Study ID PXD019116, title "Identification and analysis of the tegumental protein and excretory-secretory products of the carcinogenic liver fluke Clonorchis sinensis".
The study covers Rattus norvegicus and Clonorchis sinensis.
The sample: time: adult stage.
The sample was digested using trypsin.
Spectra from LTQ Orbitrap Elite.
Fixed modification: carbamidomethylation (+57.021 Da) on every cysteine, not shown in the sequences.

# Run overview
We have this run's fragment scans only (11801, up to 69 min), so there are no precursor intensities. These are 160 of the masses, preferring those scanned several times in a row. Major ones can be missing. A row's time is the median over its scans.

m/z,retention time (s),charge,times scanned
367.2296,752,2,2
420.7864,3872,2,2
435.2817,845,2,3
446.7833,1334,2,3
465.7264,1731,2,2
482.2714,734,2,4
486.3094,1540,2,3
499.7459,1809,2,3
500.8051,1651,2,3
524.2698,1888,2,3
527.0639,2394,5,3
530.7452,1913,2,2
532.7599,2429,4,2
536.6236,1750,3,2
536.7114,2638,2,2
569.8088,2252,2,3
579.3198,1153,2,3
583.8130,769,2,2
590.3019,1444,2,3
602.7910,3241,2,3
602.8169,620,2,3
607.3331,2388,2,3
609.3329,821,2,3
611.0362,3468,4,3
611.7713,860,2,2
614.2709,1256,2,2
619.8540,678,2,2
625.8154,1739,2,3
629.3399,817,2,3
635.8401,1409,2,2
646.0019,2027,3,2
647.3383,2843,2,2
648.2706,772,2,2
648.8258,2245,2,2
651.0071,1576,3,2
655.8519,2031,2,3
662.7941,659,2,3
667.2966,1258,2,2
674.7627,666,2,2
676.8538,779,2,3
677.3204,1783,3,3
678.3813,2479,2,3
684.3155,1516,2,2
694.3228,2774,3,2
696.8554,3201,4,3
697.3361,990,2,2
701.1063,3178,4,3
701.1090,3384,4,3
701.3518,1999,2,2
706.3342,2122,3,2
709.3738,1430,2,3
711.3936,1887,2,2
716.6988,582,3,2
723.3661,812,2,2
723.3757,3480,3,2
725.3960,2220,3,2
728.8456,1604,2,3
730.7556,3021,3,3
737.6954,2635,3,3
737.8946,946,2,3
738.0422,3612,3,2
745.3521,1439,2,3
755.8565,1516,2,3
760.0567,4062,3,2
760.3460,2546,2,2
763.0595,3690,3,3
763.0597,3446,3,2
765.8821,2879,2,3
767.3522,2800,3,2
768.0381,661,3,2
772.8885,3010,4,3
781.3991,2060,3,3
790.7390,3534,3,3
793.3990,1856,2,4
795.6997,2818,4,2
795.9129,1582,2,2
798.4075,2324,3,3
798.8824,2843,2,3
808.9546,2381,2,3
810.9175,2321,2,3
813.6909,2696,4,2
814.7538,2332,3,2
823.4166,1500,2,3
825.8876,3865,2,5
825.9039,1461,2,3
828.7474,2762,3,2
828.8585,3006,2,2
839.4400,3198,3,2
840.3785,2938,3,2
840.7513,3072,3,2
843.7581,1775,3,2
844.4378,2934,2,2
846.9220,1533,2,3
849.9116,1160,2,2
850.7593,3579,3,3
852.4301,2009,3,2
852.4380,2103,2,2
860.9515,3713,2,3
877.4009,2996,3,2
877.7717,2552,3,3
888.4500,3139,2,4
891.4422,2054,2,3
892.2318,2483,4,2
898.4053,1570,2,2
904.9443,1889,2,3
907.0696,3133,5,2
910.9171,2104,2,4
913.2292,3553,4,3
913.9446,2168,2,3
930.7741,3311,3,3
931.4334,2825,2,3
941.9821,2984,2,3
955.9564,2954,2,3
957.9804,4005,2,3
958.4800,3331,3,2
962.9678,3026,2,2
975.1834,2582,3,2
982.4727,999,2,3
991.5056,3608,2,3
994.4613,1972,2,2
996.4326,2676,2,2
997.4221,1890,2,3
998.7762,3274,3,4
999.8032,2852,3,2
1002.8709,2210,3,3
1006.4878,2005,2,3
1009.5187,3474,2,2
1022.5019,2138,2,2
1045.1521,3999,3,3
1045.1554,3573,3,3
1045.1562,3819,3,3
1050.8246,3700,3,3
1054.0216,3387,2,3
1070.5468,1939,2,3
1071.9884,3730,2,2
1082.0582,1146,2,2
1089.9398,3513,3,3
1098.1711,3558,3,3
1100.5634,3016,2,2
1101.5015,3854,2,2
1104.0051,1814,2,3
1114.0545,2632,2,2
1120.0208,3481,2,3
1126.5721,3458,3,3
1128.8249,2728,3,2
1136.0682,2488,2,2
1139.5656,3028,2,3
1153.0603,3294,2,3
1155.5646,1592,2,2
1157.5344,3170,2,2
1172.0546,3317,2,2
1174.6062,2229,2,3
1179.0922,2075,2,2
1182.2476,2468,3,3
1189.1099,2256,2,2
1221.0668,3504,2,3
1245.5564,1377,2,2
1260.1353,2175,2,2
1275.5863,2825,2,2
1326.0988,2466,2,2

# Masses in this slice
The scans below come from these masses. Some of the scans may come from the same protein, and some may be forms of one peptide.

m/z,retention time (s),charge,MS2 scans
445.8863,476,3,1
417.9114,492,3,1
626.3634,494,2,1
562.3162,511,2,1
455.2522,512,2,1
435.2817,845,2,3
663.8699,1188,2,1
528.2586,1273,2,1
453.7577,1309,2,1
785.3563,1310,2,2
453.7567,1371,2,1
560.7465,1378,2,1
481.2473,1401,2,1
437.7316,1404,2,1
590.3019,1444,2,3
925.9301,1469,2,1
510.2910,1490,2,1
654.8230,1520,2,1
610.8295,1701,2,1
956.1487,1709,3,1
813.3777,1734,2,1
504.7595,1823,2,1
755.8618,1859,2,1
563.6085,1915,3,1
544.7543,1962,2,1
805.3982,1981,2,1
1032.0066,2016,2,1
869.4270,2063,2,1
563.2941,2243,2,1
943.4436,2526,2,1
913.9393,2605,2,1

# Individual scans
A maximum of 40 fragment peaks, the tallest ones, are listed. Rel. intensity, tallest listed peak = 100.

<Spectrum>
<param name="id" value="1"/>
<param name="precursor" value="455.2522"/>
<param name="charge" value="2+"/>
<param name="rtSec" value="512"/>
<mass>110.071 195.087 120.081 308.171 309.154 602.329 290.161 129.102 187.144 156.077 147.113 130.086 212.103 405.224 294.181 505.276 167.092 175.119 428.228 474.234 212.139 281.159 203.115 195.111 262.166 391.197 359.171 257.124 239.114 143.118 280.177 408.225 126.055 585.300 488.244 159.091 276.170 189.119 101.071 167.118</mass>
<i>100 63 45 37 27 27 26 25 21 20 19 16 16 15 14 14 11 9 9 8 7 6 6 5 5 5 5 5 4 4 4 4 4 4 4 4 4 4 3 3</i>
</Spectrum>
Explained peaks:
  110.07 imm(H)
  195.09 b2+
  120.08 imm(F)
  308.17 b3+
  309.15 internal-PPN
  602.33 y5+
  290.16 b3-H2O+
  129.10 y1-H2O+
  147.11 y1+
  130.09 y1-NH3+
  212.10 internal-PN
  405.22 b4+
  294.18 y2+
  505.28 y4+
  167.09 a2+
  203.12 b4++
  195.11 internal-PP
  391.20 y3-NH3+
  359.17 internal-PNF
  280.18 a3+
  408.23 y3+
  585.30 y5-NH3+
  276.17 y2-H2O+
  167.12 internal-PP-CO
Proposed peptide: HGIPPNFK (confidence 0.99)
From: Titin (CLF_107077, G7YG49)

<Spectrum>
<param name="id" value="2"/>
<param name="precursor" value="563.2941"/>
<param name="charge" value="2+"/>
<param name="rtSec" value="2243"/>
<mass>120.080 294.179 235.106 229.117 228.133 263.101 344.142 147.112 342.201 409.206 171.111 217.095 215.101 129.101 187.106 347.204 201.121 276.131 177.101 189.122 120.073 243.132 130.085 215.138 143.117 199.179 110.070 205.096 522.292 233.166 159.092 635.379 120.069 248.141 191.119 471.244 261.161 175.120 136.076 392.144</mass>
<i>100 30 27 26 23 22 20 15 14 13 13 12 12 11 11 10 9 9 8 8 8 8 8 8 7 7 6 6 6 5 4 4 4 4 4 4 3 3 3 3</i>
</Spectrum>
Explained peaks:
  120.08 imm(F)
  294.18 y2+
  235.11 a2+
  229.12 internal-VE
  263.10 b2+
  344.14 internal-DVE
  147.11 y1+
  342.20 internal-VEL
  409.21 y3+
  215.10 internal-DV
  129.10 y1-H2O+
  187.11 internal-DV-CO
  201.12 internal-VE-CO
  243.13 internal-EL
  130.09 y1-NH3+
  215.14 internal-EL-CO
  522.29 y4+
  635.38 y5+
  471.24 internal-ELID
Proposed peptide: FDVELIDFK (confidence 0.99)
From: peptidylprolyl isomerase (CSKR_200709, A0A8T1MH97)

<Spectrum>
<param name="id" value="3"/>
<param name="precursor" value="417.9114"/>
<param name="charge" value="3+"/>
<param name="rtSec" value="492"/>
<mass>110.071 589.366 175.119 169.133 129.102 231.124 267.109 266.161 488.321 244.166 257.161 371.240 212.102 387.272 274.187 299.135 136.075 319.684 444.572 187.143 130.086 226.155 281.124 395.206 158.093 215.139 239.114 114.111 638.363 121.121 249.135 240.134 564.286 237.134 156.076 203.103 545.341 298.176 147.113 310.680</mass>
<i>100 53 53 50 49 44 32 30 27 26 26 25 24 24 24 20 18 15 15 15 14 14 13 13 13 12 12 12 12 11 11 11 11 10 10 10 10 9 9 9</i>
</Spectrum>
Explained peaks:
  110.07 imm(H)
  589.37 y5+
  175.12 y1+
  266.16 b2+
  488.32 y4+
  257.16 y2-NH3+
  212.10 internal-PN
  387.27 y3+
  274.19 y2+
  299.14 internal-PNS
  187.14 internal-TI-CO
  281.12 internal-PNS-H2O
  158.09 y1-NH3+
  215.14 internal-TI
  249.14 b2-NH3+
  564.29 b5+
  203.10 internal-TT
Proposed peptide: KHPNSVTTIVR (confidence 0.99)
From: Fatty acid-binding protein type 3 (CSKR_203997, A0A8T1MT34)

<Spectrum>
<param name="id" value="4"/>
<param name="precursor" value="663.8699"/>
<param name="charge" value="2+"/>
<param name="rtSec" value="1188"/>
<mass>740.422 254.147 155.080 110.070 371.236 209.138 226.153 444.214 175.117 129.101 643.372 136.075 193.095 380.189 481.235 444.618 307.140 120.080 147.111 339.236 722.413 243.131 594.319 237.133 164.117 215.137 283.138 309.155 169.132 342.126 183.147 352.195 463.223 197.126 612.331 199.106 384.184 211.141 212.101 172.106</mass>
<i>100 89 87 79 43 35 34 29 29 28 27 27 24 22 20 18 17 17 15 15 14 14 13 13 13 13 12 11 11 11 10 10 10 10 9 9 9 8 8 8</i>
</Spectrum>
Explained peaks:
  740.42 y7+
  129.10 y1-H2O+
  643.37 y6+
  136.08 imm(Y)
  193.10 a2+
  147.11 y1+
  722.41 y7-H2O+
  283.14 internal-PNA
  309.16 internal-PPN
Proposed peptide: GYPGVIPPNATLK (confidence 0.90)
From: peptidylprolyl isomerase (CSKR_200709, A0A8T1MH97)

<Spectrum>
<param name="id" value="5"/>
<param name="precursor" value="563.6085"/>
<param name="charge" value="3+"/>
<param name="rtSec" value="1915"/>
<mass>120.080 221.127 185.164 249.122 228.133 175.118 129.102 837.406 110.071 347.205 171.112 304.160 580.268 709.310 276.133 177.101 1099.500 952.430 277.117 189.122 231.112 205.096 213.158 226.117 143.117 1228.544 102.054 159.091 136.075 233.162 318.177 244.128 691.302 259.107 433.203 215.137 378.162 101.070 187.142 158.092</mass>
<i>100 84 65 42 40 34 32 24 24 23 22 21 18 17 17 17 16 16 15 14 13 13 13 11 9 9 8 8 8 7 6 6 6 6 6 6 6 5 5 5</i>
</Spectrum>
Explained peaks:
  120.08 imm(F)
  221.13 internal-TF-CO
  185.16 a2+
  249.12 internal-TF
  175.12 y1+
  837.41 y6+
  304.16 y2+
  580.27 y4+
  709.31 y5+
  1099.50 y8+
  952.43 y7+
  277.12 internal-FE
  231.11 internal-TF-H2O
  213.16 b2+
  1228.54 y9+
  102.05 imm(E)
  244.13 internal-DK
  691.30 y5-H2O+
  259.11 internal-FE-H2O
  433.20 y3+
  215.14 internal-IT
  378.16 internal-TFE
  187.14 internal-IT-CO
  158.09 y1-NH3+
Proposed peptide: VITFEFDKEFEER (confidence 0.99)
From: Fatty acid-binding protein type 3 (CSKR_203997, A0A8T1MT34)

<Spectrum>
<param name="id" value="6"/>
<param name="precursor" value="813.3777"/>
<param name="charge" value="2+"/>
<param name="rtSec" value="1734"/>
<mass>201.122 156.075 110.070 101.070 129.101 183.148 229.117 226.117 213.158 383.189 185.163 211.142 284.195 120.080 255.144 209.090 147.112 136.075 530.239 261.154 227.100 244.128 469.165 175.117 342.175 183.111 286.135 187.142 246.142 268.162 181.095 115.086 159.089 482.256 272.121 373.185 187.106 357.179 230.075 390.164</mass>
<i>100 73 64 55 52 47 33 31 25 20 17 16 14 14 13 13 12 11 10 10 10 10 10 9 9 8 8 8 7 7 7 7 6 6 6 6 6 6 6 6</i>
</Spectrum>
Explained peaks:
  201.12 a2+
  156.08 y1+
  110.07 imm(H)
  101.07 imm(Q)
  229.12 b2+
  383.19 internal-PIGD
  255.14 y2+
  530.24 y5+
  342.18 y3+
  268.16 internal-PIG
  482.26 internal-PIGDV
  272.12 internal-GDV
  357.18 b3+
Proposed peptide: DLQPIGDVEEGMSVH (confidence 0.50)
From: Titin (CLF_107077, G7YG49), if the peptide is right

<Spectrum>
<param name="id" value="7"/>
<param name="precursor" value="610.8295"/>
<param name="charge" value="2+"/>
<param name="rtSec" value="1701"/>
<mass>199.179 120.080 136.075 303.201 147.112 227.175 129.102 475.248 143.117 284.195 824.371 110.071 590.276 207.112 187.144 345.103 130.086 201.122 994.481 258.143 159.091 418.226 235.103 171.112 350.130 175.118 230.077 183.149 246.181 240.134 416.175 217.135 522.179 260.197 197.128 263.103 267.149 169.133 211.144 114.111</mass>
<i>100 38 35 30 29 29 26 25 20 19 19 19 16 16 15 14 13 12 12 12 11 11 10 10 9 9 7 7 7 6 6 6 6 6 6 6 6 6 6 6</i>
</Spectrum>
Explained peaks:
  199.18 a2+
  120.08 imm(F)
  303.20 y3+
  147.11 y1+
  227.18 b2+
  129.10 y1-H2O+
  475.25 y5+
  143.12 internal-IG-CO
  284.20 b3+
  824.37 y8+
  590.28 y6+
  345.10 internal-DGDG
  130.09 y1-NH3+
  201.12 internal-IS
  994.48 y10+
  258.14 internal-GIS
  418.23 y4+
  171.11 internal-IG
  350.13 internal-SFD
  230.08 internal-GDG
  246.18 y2+
  240.13 internal-GIS-H2O
  263.10 internal-FD
Proposed peptide: LIGISFDGDGVK (confidence 0.99)
From: Prostamide/prostaglandin F synthase (CSKR_104137, A0A8T1MKK6)

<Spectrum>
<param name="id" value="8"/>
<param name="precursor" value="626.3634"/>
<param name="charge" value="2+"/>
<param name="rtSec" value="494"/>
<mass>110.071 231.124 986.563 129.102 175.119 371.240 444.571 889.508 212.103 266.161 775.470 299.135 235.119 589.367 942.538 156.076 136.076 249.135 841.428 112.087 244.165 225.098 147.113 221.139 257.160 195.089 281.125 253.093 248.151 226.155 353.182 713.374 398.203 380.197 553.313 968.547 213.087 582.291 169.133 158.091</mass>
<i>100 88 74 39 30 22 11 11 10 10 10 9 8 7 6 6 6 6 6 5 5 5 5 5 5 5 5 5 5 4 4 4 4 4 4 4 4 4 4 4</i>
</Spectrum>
Same neutral mass as scan 3, at another charge and at about the same time. Shared peaks include that scan's b2+, y1+ and y5+.
Explained peaks:
  110.07 imm(H)
  986.56 y9+
  175.12 y1+
  889.51 y8+
  212.10 internal-PN
  266.16 b2+
  775.47 y7+
  299.14 internal-PNS
  235.12 internal-HP
  589.37 y5+
  249.14 b2-NH3+
  112.09 imm(R-NH3)
  257.16 y2-NH3+
  281.13 internal-PNS-H2O
  248.15 b2-H2O+
  398.20 internal-PNSV
  553.31 y10-H2O++
  968.55 y9-H2O+
  158.09 y1-NH3+
Proposed peptide: KHPNSVTTIVR (confidence 0.99)
From: Fatty acid-binding protein type 3 (CSKR_203997, A0A8T1MT34)

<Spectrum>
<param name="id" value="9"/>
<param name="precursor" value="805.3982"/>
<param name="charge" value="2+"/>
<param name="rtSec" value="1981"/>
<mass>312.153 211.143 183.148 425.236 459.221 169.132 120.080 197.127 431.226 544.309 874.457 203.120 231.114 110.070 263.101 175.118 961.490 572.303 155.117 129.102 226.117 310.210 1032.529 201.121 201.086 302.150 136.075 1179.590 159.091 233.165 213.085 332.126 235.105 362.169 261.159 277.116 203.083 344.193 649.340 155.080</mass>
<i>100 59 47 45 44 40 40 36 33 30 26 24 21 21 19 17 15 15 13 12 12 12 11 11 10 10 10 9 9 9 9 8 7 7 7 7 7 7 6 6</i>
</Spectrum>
Explained peaks:
  120.08 imm(F)
  874.46 y8+
  203.12 a2+
  231.11 b2+
  175.12 y1+
  961.49 y9+
  226.12 internal-PGA
  1032.53 y10+
  302.15 b3+
  1179.59 y11+
  332.13 internal-MAE
  344.19 internal-PVF
  649.34 y5+
Proposed peptide: VMAEFASPGAPVFMR (confidence 0.99)
From: Cytidine deaminase (CLF_102855, G7YN75)

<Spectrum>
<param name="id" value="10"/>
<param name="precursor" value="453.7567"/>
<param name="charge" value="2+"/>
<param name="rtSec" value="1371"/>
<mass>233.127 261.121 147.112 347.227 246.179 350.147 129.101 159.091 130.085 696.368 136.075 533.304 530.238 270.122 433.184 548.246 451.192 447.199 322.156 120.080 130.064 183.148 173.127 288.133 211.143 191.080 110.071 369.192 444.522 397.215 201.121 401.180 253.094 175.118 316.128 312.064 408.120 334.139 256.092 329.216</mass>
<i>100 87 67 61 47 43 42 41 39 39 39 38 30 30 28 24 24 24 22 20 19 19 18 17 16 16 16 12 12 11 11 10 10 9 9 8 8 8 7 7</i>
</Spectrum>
Explained peaks:
  147.11 y1+
  347.23 y3+
  246.18 y2+
  129.10 y1-H2O+
  159.09 imm(W)
  130.09 y1-NH3+
  696.37 y5+
  136.08 imm(Y)
  533.30 y4+
  433.18 internal-YWT-H2O
  548.25 internal-PYWT
  451.19 internal-YWT
  447.20 internal-PYW
  183.15 a2+
  211.14 b2+
  397.22 y6++
  329.22 y3-H2O+
Proposed peptide: LPYWTVK (confidence 0.99)
From: Cysteine protease (G5DGC9)

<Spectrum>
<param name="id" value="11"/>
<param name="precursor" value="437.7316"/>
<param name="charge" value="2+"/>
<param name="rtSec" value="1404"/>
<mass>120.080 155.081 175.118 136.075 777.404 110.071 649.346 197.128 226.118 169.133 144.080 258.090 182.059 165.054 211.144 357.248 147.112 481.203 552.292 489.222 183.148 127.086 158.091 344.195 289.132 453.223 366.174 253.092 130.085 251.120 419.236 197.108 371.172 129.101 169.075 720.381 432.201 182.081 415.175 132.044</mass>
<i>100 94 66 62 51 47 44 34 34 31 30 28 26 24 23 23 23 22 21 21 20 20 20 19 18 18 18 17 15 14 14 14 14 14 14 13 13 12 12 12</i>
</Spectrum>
Explained peaks:
  120.08 imm(F)
  155.08 b2+
  175.12 y1+
  777.40 y7+
  649.35 y5+
  197.13 internal-PV
  226.12 b3+
  169.13 internal-PV-CO
  552.29 y4+
  127.09 a2+
  158.09 y1-NH3+
  344.20 internal-PVF
  289.13 y2-NH3+
  453.22 y3+
  720.38 y6+
Proposed peptide: PGAPVFMR (confidence 0.99)
From: Cytidine deaminase (CLF_102855, G7YN75)

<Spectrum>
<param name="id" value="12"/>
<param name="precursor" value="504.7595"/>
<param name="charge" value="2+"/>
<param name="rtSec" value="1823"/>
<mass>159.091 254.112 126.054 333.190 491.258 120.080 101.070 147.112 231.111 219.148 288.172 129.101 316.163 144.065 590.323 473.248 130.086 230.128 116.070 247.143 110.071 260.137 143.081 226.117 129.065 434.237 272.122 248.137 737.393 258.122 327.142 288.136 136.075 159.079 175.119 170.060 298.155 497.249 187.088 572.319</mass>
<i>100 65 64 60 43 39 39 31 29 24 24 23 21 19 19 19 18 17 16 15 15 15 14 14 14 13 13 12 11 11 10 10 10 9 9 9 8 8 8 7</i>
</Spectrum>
Explained peaks:
  159.09 imm(W)
  254.11 b2-H2O+
  333.19 y2+
  491.26 y4+
  120.08 imm(F)
  101.07 imm(Q)
  147.11 y1+
  219.15 internal-FV-CO
  129.10 y1-H2O+
  316.16 y2-NH3+
  144.07 b1+
  590.32 y5+
  473.25 y4-H2O+
  130.09 y1-NH3+
  116.07 a1+
  247.14 internal-FV
  434.24 y3+
  272.12 b2+
  737.39 y6+
  572.32 y5-H2O+
Proposed peptide: [Acetyl]-TQFVGTWK (confidence 0.99)
From: Fatty acid-binding protein type 3 (CSKR_203997, A0A8T1MT34)

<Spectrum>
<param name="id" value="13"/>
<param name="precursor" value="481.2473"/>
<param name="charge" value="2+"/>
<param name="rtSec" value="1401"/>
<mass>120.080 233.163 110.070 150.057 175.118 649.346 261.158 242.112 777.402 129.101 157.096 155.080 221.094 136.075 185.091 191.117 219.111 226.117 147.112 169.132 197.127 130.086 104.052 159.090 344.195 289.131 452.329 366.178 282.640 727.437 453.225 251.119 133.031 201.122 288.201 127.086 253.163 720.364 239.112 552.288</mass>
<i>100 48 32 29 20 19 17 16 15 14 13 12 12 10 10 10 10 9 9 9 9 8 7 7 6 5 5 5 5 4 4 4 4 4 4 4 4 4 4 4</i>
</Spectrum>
Against scan 11, this peptide measures about 87.03 Da heavier. The peaks in common include that scan's y1+, y3+, y4+, y5+ and y7+. Shifted by that mass: scan 11's b2+ to 242.11 (b3+ here).
Explained peaks:
  120.08 imm(F)
  175.12 y1+
  649.35 y5+
  242.11 b3+
  777.40 y7+
  157.10 a2+
  155.08 internal-PG
  185.09 b2+
  226.12 internal-PGA
  169.13 internal-PV-CO
  197.13 internal-PV
  104.05 imm(M)
  344.20 internal-PVF
  289.13 y2-NH3+
  453.23 y3+
  127.09 internal-PG-CO
  552.29 y4+
Proposed peptide: SPGAPVFMR (confidence 0.99)
From: Cytidine deaminase (CLF_102855, G7YN75)

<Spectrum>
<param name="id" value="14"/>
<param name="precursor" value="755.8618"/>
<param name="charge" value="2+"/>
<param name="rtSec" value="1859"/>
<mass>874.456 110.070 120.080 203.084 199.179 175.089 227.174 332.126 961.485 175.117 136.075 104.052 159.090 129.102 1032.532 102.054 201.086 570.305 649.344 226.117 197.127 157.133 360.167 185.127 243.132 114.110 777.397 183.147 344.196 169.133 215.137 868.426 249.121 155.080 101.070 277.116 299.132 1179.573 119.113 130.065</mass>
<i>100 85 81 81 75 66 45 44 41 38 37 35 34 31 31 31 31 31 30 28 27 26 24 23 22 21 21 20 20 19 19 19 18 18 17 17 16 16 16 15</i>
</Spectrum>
Compared with scan 9, this peptide measures about 99.07 Da lighter. The peaks in common include that scan's y1+, y5+, y8+, y9+ and y10+. Shifted by that mass: scan 9's b3+ to 203.08 (b2+ here).
Explained peaks:
  874.46 y8+
  120.08 imm(F)
  203.08 b2+
  175.09 a2+
  332.13 b3+
  961.49 y9+
  175.12 y1+
  104.05 imm(M)
  1032.53 y10+
  102.05 imm(E)
  201.09 internal-AE
  649.34 y5+
  226.12 internal-PGA
  197.13 internal-PV
  777.40 y7+
  344.20 internal-PVF
  169.13 internal-PV-CO
  249.12 internal-EF-CO
  155.08 internal-PG
  277.12 internal-EF
Proposed peptide: MAEFASPGAPVFMR (confidence 0.99)
From: Cytidine deaminase (CLF_102855, G7YN75)

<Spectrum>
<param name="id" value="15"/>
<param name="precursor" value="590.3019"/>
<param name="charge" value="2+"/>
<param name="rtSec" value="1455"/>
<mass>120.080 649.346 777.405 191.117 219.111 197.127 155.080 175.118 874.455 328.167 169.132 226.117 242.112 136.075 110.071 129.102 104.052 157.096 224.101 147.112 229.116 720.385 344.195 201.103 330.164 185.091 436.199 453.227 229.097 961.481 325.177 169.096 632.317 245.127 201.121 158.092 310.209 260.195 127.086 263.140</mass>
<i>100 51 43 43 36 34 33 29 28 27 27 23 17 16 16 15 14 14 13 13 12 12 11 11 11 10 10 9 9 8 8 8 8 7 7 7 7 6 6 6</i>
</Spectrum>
Against scan 13, this peptide measures about 218.11 Da heavier. Recurring here: scan 13's y1+, y3+, y5+ and y7+.
Explained peaks:
  120.08 imm(F)
  649.35 y5+
  777.41 y7+
  191.12 a2+
  219.11 b2+
  197.13 internal-PV
  155.08 internal-PG
  175.12 y1+
  169.13 internal-PV-CO
  226.12 internal-PGA
  242.11 internal-SPG
  104.05 imm(M)
  157.10 internal-SP-CO
  224.10 internal-SPG-H2O
  720.39 y6+
  344.20 internal-PVF
  201.10 b2-H2O+
  185.09 internal-SP
  436.20 y3-NH3+
  453.23 y3+
  961.48 y9+
  325.18 y5++
  169.10 internal-AP
  632.32 y5-NH3+
  158.09 y1-NH3+
  127.09 internal-PG-CO
Proposed peptide: FASPGAPVFMR (confidence 0.99)
From: Cytidine deaminase (CLF_102855, G7YN75)

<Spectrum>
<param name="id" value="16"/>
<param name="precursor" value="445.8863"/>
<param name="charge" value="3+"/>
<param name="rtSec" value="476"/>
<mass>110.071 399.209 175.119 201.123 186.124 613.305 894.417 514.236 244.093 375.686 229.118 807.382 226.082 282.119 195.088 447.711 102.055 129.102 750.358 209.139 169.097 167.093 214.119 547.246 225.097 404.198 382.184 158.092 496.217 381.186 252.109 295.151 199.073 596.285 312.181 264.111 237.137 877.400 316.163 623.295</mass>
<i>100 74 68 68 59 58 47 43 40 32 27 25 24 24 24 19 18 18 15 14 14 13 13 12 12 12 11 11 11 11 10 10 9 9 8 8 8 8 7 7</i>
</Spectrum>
Explained peaks:
  110.07 imm(H)
  399.21 y3+
  175.12 y1+
  201.12 a2+
  186.12 internal-NV-CO
  613.31 y5+
  894.42 y8+
  514.24 y4+
  244.09 internal-EN
  375.69 y6++
  229.12 b2+
  807.38 y7+
  226.08 internal-EN-H2O
  282.12 internal-SGH
  195.09 internal-GH
  447.71 y8++
  102.06 imm(E)
  750.36 y6+
  167.09 internal-GH-CO
  214.12 internal-NV
  225.10 internal-SH
  404.20 y7++
  382.18 y3-NH3+
  158.09 y1-NH3+
  381.19 internal-VSGH
  295.15 y2-NH3+
  312.18 y2+
Proposed peptide: VENVSGHVDSHR (confidence 0.99)
From: Titin (CLF_107077, G7YG49)

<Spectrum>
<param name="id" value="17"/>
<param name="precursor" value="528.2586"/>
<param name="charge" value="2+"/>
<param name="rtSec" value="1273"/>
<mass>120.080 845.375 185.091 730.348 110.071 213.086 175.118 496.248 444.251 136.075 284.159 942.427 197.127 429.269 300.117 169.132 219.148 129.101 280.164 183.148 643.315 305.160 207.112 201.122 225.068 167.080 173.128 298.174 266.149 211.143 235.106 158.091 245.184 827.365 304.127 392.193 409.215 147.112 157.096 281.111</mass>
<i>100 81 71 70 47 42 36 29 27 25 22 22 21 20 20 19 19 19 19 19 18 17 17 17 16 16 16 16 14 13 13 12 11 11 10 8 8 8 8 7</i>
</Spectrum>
Explained peaks:
  120.08 imm(F)
  845.38 y7+
  185.09 internal-PD-CO
  730.35 y6+
  213.09 internal-PD
  175.12 y1+
  496.25 y4+
  942.43 y8+
  300.12 internal-PDS
  183.15 a2+
  643.32 y5+
  305.16 y2-NH3+
  207.11 internal-SF-CO
  298.17 a3+
  211.14 b2+
  235.11 internal-SF
  158.09 y1-NH3+
  827.37 y7-H2O+
  392.19 y3-NH3+
  409.22 y3+
Proposed peptide: IPDSFSSFR (confidence 0.99)
From: N(G),N(G)-dimethylarginine dimethylaminohydrolase 1 (CSKR_106978, A0A8T1MWL4)

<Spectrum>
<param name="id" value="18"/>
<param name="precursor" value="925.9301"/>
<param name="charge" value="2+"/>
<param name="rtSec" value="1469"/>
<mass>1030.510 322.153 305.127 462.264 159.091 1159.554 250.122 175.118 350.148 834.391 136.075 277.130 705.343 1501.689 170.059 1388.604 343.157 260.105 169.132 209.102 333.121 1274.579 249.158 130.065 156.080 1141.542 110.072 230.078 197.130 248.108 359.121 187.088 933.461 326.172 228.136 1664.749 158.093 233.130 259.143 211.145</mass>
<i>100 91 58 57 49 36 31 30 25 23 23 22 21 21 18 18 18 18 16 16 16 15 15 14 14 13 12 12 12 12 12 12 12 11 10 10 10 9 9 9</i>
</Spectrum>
Explained peaks:
  1030.51 y9+
  322.15 a2+
  462.26 y4+
  159.09 imm(W)
  1159.55 y10+
  175.12 y1+
  350.15 b2+
  834.39 y7+
  136.08 imm(Y)
  705.34 y6+
  1501.69 y13+
  1388.60 y12+
  343.16 internal-LND
  1141.54 y10-H2O+
  230.08 internal-ND
  933.46 y8+
  1664.75 y14+
  158.09 y1-NH3+
  259.14 y2-NH3+
Proposed peptide: WYLNDEPVEQDSVTR (confidence 0.99)
From: Titin (CLF_107077, G7YG49)

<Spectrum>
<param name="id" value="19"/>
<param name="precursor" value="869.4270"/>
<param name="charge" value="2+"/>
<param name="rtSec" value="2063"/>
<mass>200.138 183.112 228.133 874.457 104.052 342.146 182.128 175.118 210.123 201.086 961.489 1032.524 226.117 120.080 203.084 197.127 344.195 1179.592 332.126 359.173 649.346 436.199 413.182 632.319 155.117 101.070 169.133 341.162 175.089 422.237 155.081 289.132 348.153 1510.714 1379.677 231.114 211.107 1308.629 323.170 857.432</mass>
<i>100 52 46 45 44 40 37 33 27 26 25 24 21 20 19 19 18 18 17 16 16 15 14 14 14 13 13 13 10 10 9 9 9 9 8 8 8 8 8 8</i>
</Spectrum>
Against scan 9, this peptide measures about 128.06 Da heavier. The peaks in common include that scan's y1+, y5+, y8+, y9+, y10+ and y11+. Shifted by that mass: scan 9's b2+ to 359.17 (b3+ here).
Explained peaks:
  200.14 a2+
  228.13 b2+
  874.46 y8+
  104.05 imm(M)
  342.15 b3-NH3+
  175.12 y1+
  210.12 b2-H2O+
  201.09 internal-AE
  961.49 y9+
  1032.52 y10+
  226.12 internal-PGA
  120.08 imm(F)
  203.08 internal-MA
  197.13 internal-PV
  344.20 internal-PVF
  1179.59 y11+
  332.13 internal-MAE
  359.17 b3+
  649.35 y5+
  436.20 y3-NH3+
  413.18 b4-NH3+
  632.32 y5-NH3+
  101.07 a1+
  169.13 internal-PV-CO
  341.16 b3-H2O+
  175.09 internal-MA-CO
  422.24 internal-PGAPV
  155.08 internal-PG
  289.13 y2-NH3+
  348.15 internal-AEF
  1510.71 y14+
  1379.68 y13+
  231.11 internal-VM
  211.11 b2-NH3+
  1308.63 y12+
  323.17 internal-PGAP
  857.43 y8-NH3+
Proposed peptide: QVMAEFASPGAPVFMR (confidence 0.99)
From: Cytidine deaminase (CLF_102855, G7YN75)

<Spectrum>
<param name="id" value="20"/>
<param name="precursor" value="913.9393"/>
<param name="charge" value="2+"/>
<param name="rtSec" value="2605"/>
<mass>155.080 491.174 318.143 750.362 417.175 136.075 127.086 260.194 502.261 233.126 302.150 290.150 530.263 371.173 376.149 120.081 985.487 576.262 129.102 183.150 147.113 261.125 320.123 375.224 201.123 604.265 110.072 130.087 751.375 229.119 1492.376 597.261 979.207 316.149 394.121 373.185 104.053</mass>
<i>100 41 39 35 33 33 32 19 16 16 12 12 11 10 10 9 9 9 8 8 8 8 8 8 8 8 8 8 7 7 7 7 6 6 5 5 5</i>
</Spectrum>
Explained peaks:
  155.08 b2+
  491.17 internal-PYDD
  318.14 b3+
  750.36 y6+
  417.18 internal-PGFD
  136.08 imm(Y)
  127.09 a2+
  260.19 y2+
  302.15 internal-PGF
  290.15 a3+
  530.26 y9-H2O++
  376.15 internal-PYD
  120.08 imm(F)
  129.10 y1-H2O+
  147.11 y1+
  320.12 internal-GFD
  375.22 y3+
  201.12 internal-DL-CO
  130.09 y1-NH3+
  229.12 internal-DL
  394.12 internal-YDD
  104.05 imm(M)
Proposed peptide: GPYMPGFDLVPYDDLK (confidence 0.80)
From: Ornithine aminotransferase (CSKR_107313, A0A8T1M9L3), if the peptide is right

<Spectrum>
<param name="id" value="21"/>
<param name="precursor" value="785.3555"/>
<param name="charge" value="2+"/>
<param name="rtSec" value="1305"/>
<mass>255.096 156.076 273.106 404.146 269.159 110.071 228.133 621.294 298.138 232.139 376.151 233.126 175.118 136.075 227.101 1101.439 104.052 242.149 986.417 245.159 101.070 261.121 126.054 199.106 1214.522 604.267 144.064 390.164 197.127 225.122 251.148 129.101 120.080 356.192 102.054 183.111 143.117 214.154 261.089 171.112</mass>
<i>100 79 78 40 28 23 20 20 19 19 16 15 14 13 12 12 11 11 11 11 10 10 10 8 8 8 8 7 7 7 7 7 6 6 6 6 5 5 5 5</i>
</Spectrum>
Explained peaks:
  228.13 b3+
  621.29 y5+
  232.14 y2+
  175.12 y1+
  136.08 imm(Y)
  1101.44 y9+
  986.42 y8+
  101.07 imm(Q)
  1214.52 y10+
  604.27 y5-NH3+
  356.19 b4+
  102.05 imm(E)
Proposed peptide: GGLQLDSDYPYEGR (confidence 0.99)
From: Cysteine protease (G5DGC9)

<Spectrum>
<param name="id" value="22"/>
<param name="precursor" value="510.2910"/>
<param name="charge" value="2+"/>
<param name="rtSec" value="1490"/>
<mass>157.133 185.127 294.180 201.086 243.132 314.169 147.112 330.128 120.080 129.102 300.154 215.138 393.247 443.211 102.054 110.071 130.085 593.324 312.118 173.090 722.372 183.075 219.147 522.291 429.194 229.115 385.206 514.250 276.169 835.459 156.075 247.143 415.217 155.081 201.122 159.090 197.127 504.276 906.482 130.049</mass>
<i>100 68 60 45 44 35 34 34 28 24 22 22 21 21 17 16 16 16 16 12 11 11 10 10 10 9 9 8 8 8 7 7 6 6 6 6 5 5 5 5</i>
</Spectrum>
Explained peaks:
  157.13 a2+
  185.13 b2+
  294.18 y2+
  201.09 internal-EA
  243.13 internal-LE
  314.17 internal-ALE
  147.11 y1+
  330.13 internal-EAE
  120.08 imm(F)
  129.10 y1-H2O+
  300.15 internal-AEV
  215.14 internal-LE-CO
  393.25 y3+
  443.21 internal-LEAE
  102.05 imm(E)
  130.09 y1-NH3+
  593.32 y5+
  312.12 internal-EAE-H2O
  173.09 internal-EA-CO
  722.37 y6+
  183.08 internal-EA-H2O
  219.15 internal-VF-CO
  522.29 y4+
  429.19 internal-EAEV
  229.12 internal-EV
  385.21 internal-ALEA
  276.17 y2-H2O+
  835.46 y7+
  247.14 internal-VF
  201.12 internal-EV-CO
  504.28 y4-H2O+
  906.48 y8+
Proposed peptide: LALEAEVFK (confidence 0.99)
From: Prostaglandin-H2 D-isomerase (CLF_105838, G7YPH0)

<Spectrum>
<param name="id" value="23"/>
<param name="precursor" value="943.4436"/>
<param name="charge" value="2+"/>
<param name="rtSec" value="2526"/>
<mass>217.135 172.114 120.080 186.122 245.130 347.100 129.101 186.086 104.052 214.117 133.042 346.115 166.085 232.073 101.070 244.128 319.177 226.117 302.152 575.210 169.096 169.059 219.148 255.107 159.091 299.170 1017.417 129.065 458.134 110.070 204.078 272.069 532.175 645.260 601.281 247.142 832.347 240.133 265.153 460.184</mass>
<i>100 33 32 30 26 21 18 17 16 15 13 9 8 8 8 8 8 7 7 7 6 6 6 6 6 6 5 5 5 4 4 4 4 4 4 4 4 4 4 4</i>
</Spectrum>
Explained peaks:
  217.14 a2+
  120.08 imm(F)
  245.13 b2+
  347.10 internal-CAD
  104.05 imm(M)
  133.04 imm(C(cam))
  346.12 internal-GQC
  166.09 y1+
  101.07 imm(Q)
  302.15 b3+
  299.17 internal-IGQ
  247.14 y2-H2O+
  265.15 y2+
  460.18 internal-CADL
Proposed peptide: MIGQCADLDKEFVNVF (confidence 0.40)
From: Prostaglandin-H2 D-isomerase (CLF_105838, G7YPH0), if the peptide is right

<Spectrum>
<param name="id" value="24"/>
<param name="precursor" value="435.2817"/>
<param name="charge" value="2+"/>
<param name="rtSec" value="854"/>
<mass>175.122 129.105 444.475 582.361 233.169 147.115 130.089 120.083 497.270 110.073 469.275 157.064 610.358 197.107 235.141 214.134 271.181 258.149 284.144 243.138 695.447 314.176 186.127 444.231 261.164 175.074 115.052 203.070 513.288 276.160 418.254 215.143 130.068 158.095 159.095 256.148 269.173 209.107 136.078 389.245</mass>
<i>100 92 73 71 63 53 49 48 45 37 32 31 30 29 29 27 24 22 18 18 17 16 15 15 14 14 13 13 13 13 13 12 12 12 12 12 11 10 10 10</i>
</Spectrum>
Explained peaks: no ion series assigned
Proposed peptide: unassigned

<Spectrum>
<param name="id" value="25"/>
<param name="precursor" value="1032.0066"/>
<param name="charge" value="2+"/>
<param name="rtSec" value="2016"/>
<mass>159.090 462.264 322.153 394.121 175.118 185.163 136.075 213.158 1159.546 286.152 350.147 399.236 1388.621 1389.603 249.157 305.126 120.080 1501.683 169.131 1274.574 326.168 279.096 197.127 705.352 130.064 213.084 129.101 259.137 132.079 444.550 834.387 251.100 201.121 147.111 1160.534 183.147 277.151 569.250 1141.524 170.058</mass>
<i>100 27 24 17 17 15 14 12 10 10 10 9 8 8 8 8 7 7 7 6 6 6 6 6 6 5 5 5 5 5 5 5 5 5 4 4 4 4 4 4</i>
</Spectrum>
Against scan 18, this peptide measures about 212.15 Da heavier. Recurring here: that scan's y1+, y4+, y6+, y7+, y10+ and y12+.
Explained peaks:
  159.09 imm(W)
  462.26 y4+
  322.15 internal-WY-CO
  175.12 y1+
  185.16 a2+
  136.08 imm(Y)
  213.16 b2+
  1159.55 y10+
  286.15 internal-VW
  350.15 internal-WY
  399.24 b3+
  1388.62 y12+
  249.16 internal-YL-CO
  169.13 internal-PV-CO
  1274.57 y11+
  326.17 internal-EPV
  197.13 internal-PV
  705.35 y6+
  259.14 y2-NH3+
  834.39 y7+
  201.12 internal-VT
  277.15 internal-YL
  569.25 internal-PVEQD
Proposed peptide: LVWYLNDEPVEQDSVTR (confidence 0.99)
From: Titin (CLF_107077, G7YG49)

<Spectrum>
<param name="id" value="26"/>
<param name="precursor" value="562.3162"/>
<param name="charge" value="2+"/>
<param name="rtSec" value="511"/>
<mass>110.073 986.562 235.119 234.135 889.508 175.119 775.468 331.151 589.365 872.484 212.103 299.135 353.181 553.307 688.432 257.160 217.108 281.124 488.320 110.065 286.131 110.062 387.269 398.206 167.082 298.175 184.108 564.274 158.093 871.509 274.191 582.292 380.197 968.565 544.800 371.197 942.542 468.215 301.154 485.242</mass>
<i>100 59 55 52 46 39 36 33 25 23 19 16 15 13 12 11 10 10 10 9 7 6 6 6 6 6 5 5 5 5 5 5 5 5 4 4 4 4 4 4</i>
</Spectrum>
Relative to scan 8, the neutral mass is about 128.09 Da lighter. The peaks in common include that scan's y1+, y5+, y7+, y8+ and y9+.
Explained peaks:
  110.07 imm(H)
  986.56 y9+
  235.12 b2+
  889.51 y8+
  175.12 y1+
  775.47 y7+
  331.15 b3-H2O+
  589.37 y5+
  872.48 y8-NH3+
  212.10 internal-PN
  299.14 internal-PNS
  553.31 precursor-H2O++
  688.43 y6+
  257.16 y2-NH3+
  217.11 b2-H2O+
  281.12 internal-PNS-H2O
  488.32 y4+
  387.27 y3+
  398.21 internal-PNSV
  184.11 internal-PN-CO
  158.09 y1-NH3+
  871.51 y8-H2O+
  274.19 y2+
Proposed peptide: HPNSVTTIVR (confidence 0.99)
From: Fatty acid-binding protein type 3 (CSKR_203997, A0A8T1MT34)

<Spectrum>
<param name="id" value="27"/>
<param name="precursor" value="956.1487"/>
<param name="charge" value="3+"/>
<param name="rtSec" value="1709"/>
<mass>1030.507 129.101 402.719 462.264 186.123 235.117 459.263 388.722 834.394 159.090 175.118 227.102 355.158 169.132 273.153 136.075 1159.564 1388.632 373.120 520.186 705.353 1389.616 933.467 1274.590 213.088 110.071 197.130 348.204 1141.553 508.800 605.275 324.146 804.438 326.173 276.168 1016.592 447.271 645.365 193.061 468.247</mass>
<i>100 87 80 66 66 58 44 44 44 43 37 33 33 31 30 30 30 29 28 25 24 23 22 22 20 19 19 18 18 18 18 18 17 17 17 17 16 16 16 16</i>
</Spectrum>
Against scan 25, the neutral mass is about 803.43 Da heavier. The peaks in common include that scan's y1+, y4+, y6+, y7+, y10+, y11+ and y12+. Shifted by that mass: scan 25's b2+ to 1016.59 (b10+ here).
Explained peaks:
  1030.51 y9+
  402.72 b8++
  462.26 y4+
  186.12 internal-GK
  235.12 internal-PH
  459.26 b9++
  834.39 y7+
  159.09 imm(W)
  175.12 y1+
  227.10 internal-EP
  136.08 imm(Y)
  1159.56 y10+
  1388.63 y12+
  705.35 y6+
  933.47 y8+
  1274.59 y11+
  110.07 imm(H)
  197.13 internal-PV
  348.20 internal-PHL
  1141.55 y10-H2O+
  508.80 b10++
  804.44 b8+
  326.17 internal-EPV
  276.17 y2+
  1016.59 b10+
  447.27 internal-PHLV
Proposed peptide: VSGKPTPHLVWYLNDEPVEQDSVTR (confidence 0.99)
From: Titin (CLF_107077, G7YG49)

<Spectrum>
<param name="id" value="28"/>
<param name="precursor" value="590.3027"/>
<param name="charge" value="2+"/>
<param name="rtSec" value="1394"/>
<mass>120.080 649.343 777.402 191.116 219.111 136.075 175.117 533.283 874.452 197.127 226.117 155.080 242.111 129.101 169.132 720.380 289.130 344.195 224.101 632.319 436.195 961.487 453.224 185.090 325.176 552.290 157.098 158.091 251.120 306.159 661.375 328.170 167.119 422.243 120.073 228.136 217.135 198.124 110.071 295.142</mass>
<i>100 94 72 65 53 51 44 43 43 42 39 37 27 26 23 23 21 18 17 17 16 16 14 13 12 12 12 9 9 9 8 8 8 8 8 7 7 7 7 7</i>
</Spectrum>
The same precursor as scan 15. Recurring here: scan 15's b2+, y1+, y3+, y5+, y5++, y6+, y7+ and y9+.
Explained peaks:
  120.08 imm(F)
  649.34 y5+
  777.40 y7+
  191.12 a2+
  219.11 b2+
  175.12 y1+
  197.13 internal-PV
  226.12 internal-PGA
  155.08 internal-PG
  242.11 internal-SPG
  169.13 internal-PV-CO
  720.38 y6+
  289.13 y2-NH3+
  344.20 internal-PVF
  224.10 internal-SPG-H2O
  632.32 y5-NH3+
  436.20 y3-NH3+
  961.49 y9+
  453.22 y3+
  185.09 internal-SP
  325.18 y5++
  552.29 y4+
  157.10 internal-SP-CO
  158.09 y1-NH3+
  306.16 y2+
Proposed peptide: FASPGAPVFMR (confidence 0.99)
From: Cytidine deaminase (CLF_102855, G7YN75)

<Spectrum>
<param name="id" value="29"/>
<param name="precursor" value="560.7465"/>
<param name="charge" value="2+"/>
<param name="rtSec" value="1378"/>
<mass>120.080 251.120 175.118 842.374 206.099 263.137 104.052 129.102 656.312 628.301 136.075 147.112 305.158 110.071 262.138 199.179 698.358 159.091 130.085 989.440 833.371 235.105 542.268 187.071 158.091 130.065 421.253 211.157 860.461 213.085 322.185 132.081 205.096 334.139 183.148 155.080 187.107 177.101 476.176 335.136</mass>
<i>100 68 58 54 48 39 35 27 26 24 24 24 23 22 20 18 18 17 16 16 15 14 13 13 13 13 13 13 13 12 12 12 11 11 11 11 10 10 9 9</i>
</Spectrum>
Explained peaks:
  120.08 imm(F)
  251.12 a2+
  175.12 y1+
  842.37 y7+
  104.05 imm(M)
  656.31 y5+
  136.08 imm(Y)
  305.16 y2-NH3+
  989.44 y8+
  542.27 y4+
  187.07 internal-GE
  158.09 y1-NH3+
  322.19 y2+
  205.10 internal-FG
  334.14 internal-FGE
  177.10 internal-FG-CO
  335.14 internal-NGY
Proposed peptide: MFGENGYFR (confidence 0.99)
From: Cysteine protease (G5DGC9)

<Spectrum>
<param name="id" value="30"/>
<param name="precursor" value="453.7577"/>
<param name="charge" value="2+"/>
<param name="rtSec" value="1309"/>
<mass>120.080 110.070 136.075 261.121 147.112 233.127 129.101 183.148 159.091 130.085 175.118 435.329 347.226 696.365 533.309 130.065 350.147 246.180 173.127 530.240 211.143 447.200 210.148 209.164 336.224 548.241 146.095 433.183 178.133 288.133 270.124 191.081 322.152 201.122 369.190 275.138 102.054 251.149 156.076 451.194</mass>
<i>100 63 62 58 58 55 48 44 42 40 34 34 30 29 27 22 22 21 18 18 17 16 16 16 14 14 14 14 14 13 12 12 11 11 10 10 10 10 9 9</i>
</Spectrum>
Same precursor as scan 10. Shared peaks include scan 10's b2+, y1+, y2+, y3+, y4+ and y5+.
Explained peaks:
  136.08 imm(Y)
  147.11 y1+
  129.10 y1-H2O+
  183.15 a2+
  159.09 imm(W)
  130.09 y1-NH3+
  347.23 y3+
  696.37 y5+
  533.31 y4+
  246.18 y2+
  211.14 b2+
  447.20 internal-PYW
  433.18 internal-YWT-H2O
  451.19 internal-YWT
Proposed peptide: LPYWTVK (confidence 0.98)
From: Cysteine protease (G5DGC9)

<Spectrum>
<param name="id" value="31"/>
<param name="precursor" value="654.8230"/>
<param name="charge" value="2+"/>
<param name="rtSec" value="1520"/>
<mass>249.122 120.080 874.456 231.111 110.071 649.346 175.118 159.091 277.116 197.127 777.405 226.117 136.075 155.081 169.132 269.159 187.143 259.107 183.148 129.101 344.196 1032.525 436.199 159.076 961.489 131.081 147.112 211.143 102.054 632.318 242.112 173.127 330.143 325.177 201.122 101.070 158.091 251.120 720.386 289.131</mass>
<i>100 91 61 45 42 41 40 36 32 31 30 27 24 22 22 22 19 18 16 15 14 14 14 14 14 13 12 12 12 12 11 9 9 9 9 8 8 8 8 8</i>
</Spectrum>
Against scan 28, this peptide measures about 129.04 Da heavier. Shared peaks include scan 28's y1+, y5+, y6+, y7+ and y9+.
Explained peaks:
  249.12 a2+
  120.08 imm(F)
  874.46 y8+
  649.35 y5+
  175.12 y1+
  277.12 b2+
  197.13 internal-PV
  777.41 y7+
  226.12 internal-PGA
  155.08 internal-PG
  169.13 internal-PV-CO
  259.11 b2-H2O+
  344.20 internal-PVF
  1032.53 y10+
  436.20 y3-NH3+
  159.08 internal-AS
  961.49 y9+
  131.08 internal-AS-CO
  102.05 a1+
  632.32 y5-NH3+
  242.11 internal-SPG
  330.14 b3-H2O+
  158.09 y1-NH3+
  720.39 y6+
  289.13 y2-NH3+
Proposed peptide: EFASPGAPVFMR (confidence 0.99)
From: Cytidine deaminase (CLF_102855, G7YN75)

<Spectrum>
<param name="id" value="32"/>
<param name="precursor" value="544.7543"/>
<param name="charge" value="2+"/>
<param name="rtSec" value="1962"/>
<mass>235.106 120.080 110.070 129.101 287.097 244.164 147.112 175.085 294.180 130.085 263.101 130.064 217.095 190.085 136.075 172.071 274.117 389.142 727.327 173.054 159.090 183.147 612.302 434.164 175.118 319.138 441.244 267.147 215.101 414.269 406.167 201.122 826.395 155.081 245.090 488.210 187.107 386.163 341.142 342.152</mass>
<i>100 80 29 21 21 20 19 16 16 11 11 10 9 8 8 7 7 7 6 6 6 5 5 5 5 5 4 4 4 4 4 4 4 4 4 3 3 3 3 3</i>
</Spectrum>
Explained peaks:
  235.11 a2+
  120.08 imm(F)
  129.10 y1-H2O+
  287.10 internal-DGN
  147.11 y1+
  294.18 y2+
  130.09 y1-NH3+
  263.10 b2+
  172.07 internal-GN
  727.33 y6+
  173.05 internal-DG
  612.30 y5+
  434.16 internal-DGNF
  319.14 internal-GNF
  441.24 y3+
  215.10 internal-VD
  826.40 y7+
  245.09 b2-H2O+
  187.11 internal-VD-CO
  386.16 internal-VDGN
Proposed peptide: DFVDGNFFK (confidence 0.95)
From: Prostamide/prostaglandin F synthase (CSKR_104137, A0A8T1MKK6)

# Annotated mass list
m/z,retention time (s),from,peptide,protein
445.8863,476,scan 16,VENVSGHVDSHR,Titin (G7YG49)
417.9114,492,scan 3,KHPNSVTTIVR,Fatty acid-binding protein type 3 (A0A8T1MT34)
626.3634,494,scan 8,KHPNSVTTIVR,Fatty acid-binding protein type 3 (A0A8T1MT34)
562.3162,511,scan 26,HPNSVTTIVR,Fatty acid-binding protein type 3 (A0A8T1MT34)
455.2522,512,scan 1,HGIPPNFK,Titin (G7YG49)
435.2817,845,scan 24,unassigned,-
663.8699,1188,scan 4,GYPGVIPPNATLK,peptidylprolyl isomerase (A0A8T1MH97)
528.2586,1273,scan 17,IPDSFSSFR,"N(G),N(G)-dimethylarginine dimethylaminohydrolase 1 (A0A8T1MWL4)"
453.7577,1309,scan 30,LPYWTVK,Cysteine protease (G5DGC9)
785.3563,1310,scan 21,GGLQLDSDYPYEGR,Cysteine protease (G5DGC9)
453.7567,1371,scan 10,LPYWTVK,Cysteine protease (G5DGC9)
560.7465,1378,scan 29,MFGENGYFR,Cysteine protease (G5DGC9)
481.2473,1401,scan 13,SPGAPVFMR,Cytidine deaminase (G7YN75)
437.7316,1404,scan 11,PGAPVFMR,Cytidine deaminase (G7YN75)
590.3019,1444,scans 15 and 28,FASPGAPVFMR,Cytidine deaminase (G7YN75)
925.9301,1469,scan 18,WYLNDEPVEQDSVTR,Titin (G7YG49)
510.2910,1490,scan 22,LALEAEVFK,Prostaglandin-H2 D-isomerase (G7YPH0)
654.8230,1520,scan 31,EFASPGAPVFMR,Cytidine deaminase (G7YN75)
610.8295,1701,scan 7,LIGISFDGDGVK,Prostamide/prostaglandin F synthase (A0A8T1MKK6)
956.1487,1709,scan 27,VSGKPTPHLVWYLNDEPVEQDSVTR,Titin (G7YG49)
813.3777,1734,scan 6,DLQPIGDVEEGMSVH (uncertain),"Titin (G7YG49), if the peptide is right"
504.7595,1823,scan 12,[Acetyl]-TQFVGTWK,Fatty acid-binding protein type 3 (A0A8T1MT34)
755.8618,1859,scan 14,MAEFASPGAPVFMR,Cytidine deaminase (G7YN75)
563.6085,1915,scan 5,VITFEFDKEFEER,Fatty acid-binding protein type 3 (A0A8T1MT34)
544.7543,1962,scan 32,DFVDGNFFK,Prostamide/prostaglandin F synthase (A0A8T1MKK6)
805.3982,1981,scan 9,VMAEFASPGAPVFMR,Cytidine deaminase (G7YN75)
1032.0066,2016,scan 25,LVWYLNDEPVEQDSVTR,Titin (G7YG49)
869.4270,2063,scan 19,QVMAEFASPGAPVFMR,Cytidine deaminase (G7YN75)
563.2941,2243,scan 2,FDVELIDFK,peptidylprolyl isomerase (A0A8T1MH97)
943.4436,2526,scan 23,MIGQCADLDKEFVNVF (only a guess),"Prostaglandin-H2 D-isomerase (G7YPH0), if the peptide is right"
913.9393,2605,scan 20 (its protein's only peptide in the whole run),GPYMPGFDLVPYDDLK (uncertain),"Ornithine aminotransferase (A0A8T1M9L3), if the peptide is right (rests on one peptide)"

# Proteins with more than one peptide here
- Scans 1, 16, 18, 25 and 27: 5 peptides of Titin (CLF_107077, G7YG49). These scans cover residues 287-294, 509-520 and 596-620 of its 759 residues. Scan 6 may belong here too.
- Scans 2 and 4: 2 peptides of peptidylprolyl isomerase (CSKR_200709, A0A8T1MH97). These scans cover residues 87-108 of its 108 residues.
- Scans 3, 5, 8, 12 and 26: 4 peptides of Fatty acid-binding protein type 3 (CSKR_203997, A0A8T1MT34). These scans cover residues 2-9, 61-73 and 97-107 of its 132 residues.
- Scans 7 and 32: 2 peptides of Prostamide/prostaglandin F synthase (CSKR_104137, A0A8T1MKK6). These scans cover residues 72-92 of its 209 residues.
- Scans 9, 11, 13, 14, 15, 19, 28 and 31: 7 peptides of Cytidine deaminase (CLF_102855, G7YN75). These scans cover residues 99-114 of its 143 residues.
- Scans 10, 21, 29 and 30: 3 peptides of Cysteine protease (G5DGC9). These scans cover residues 192-205, 287-293 and 299-307 of its 327 residues.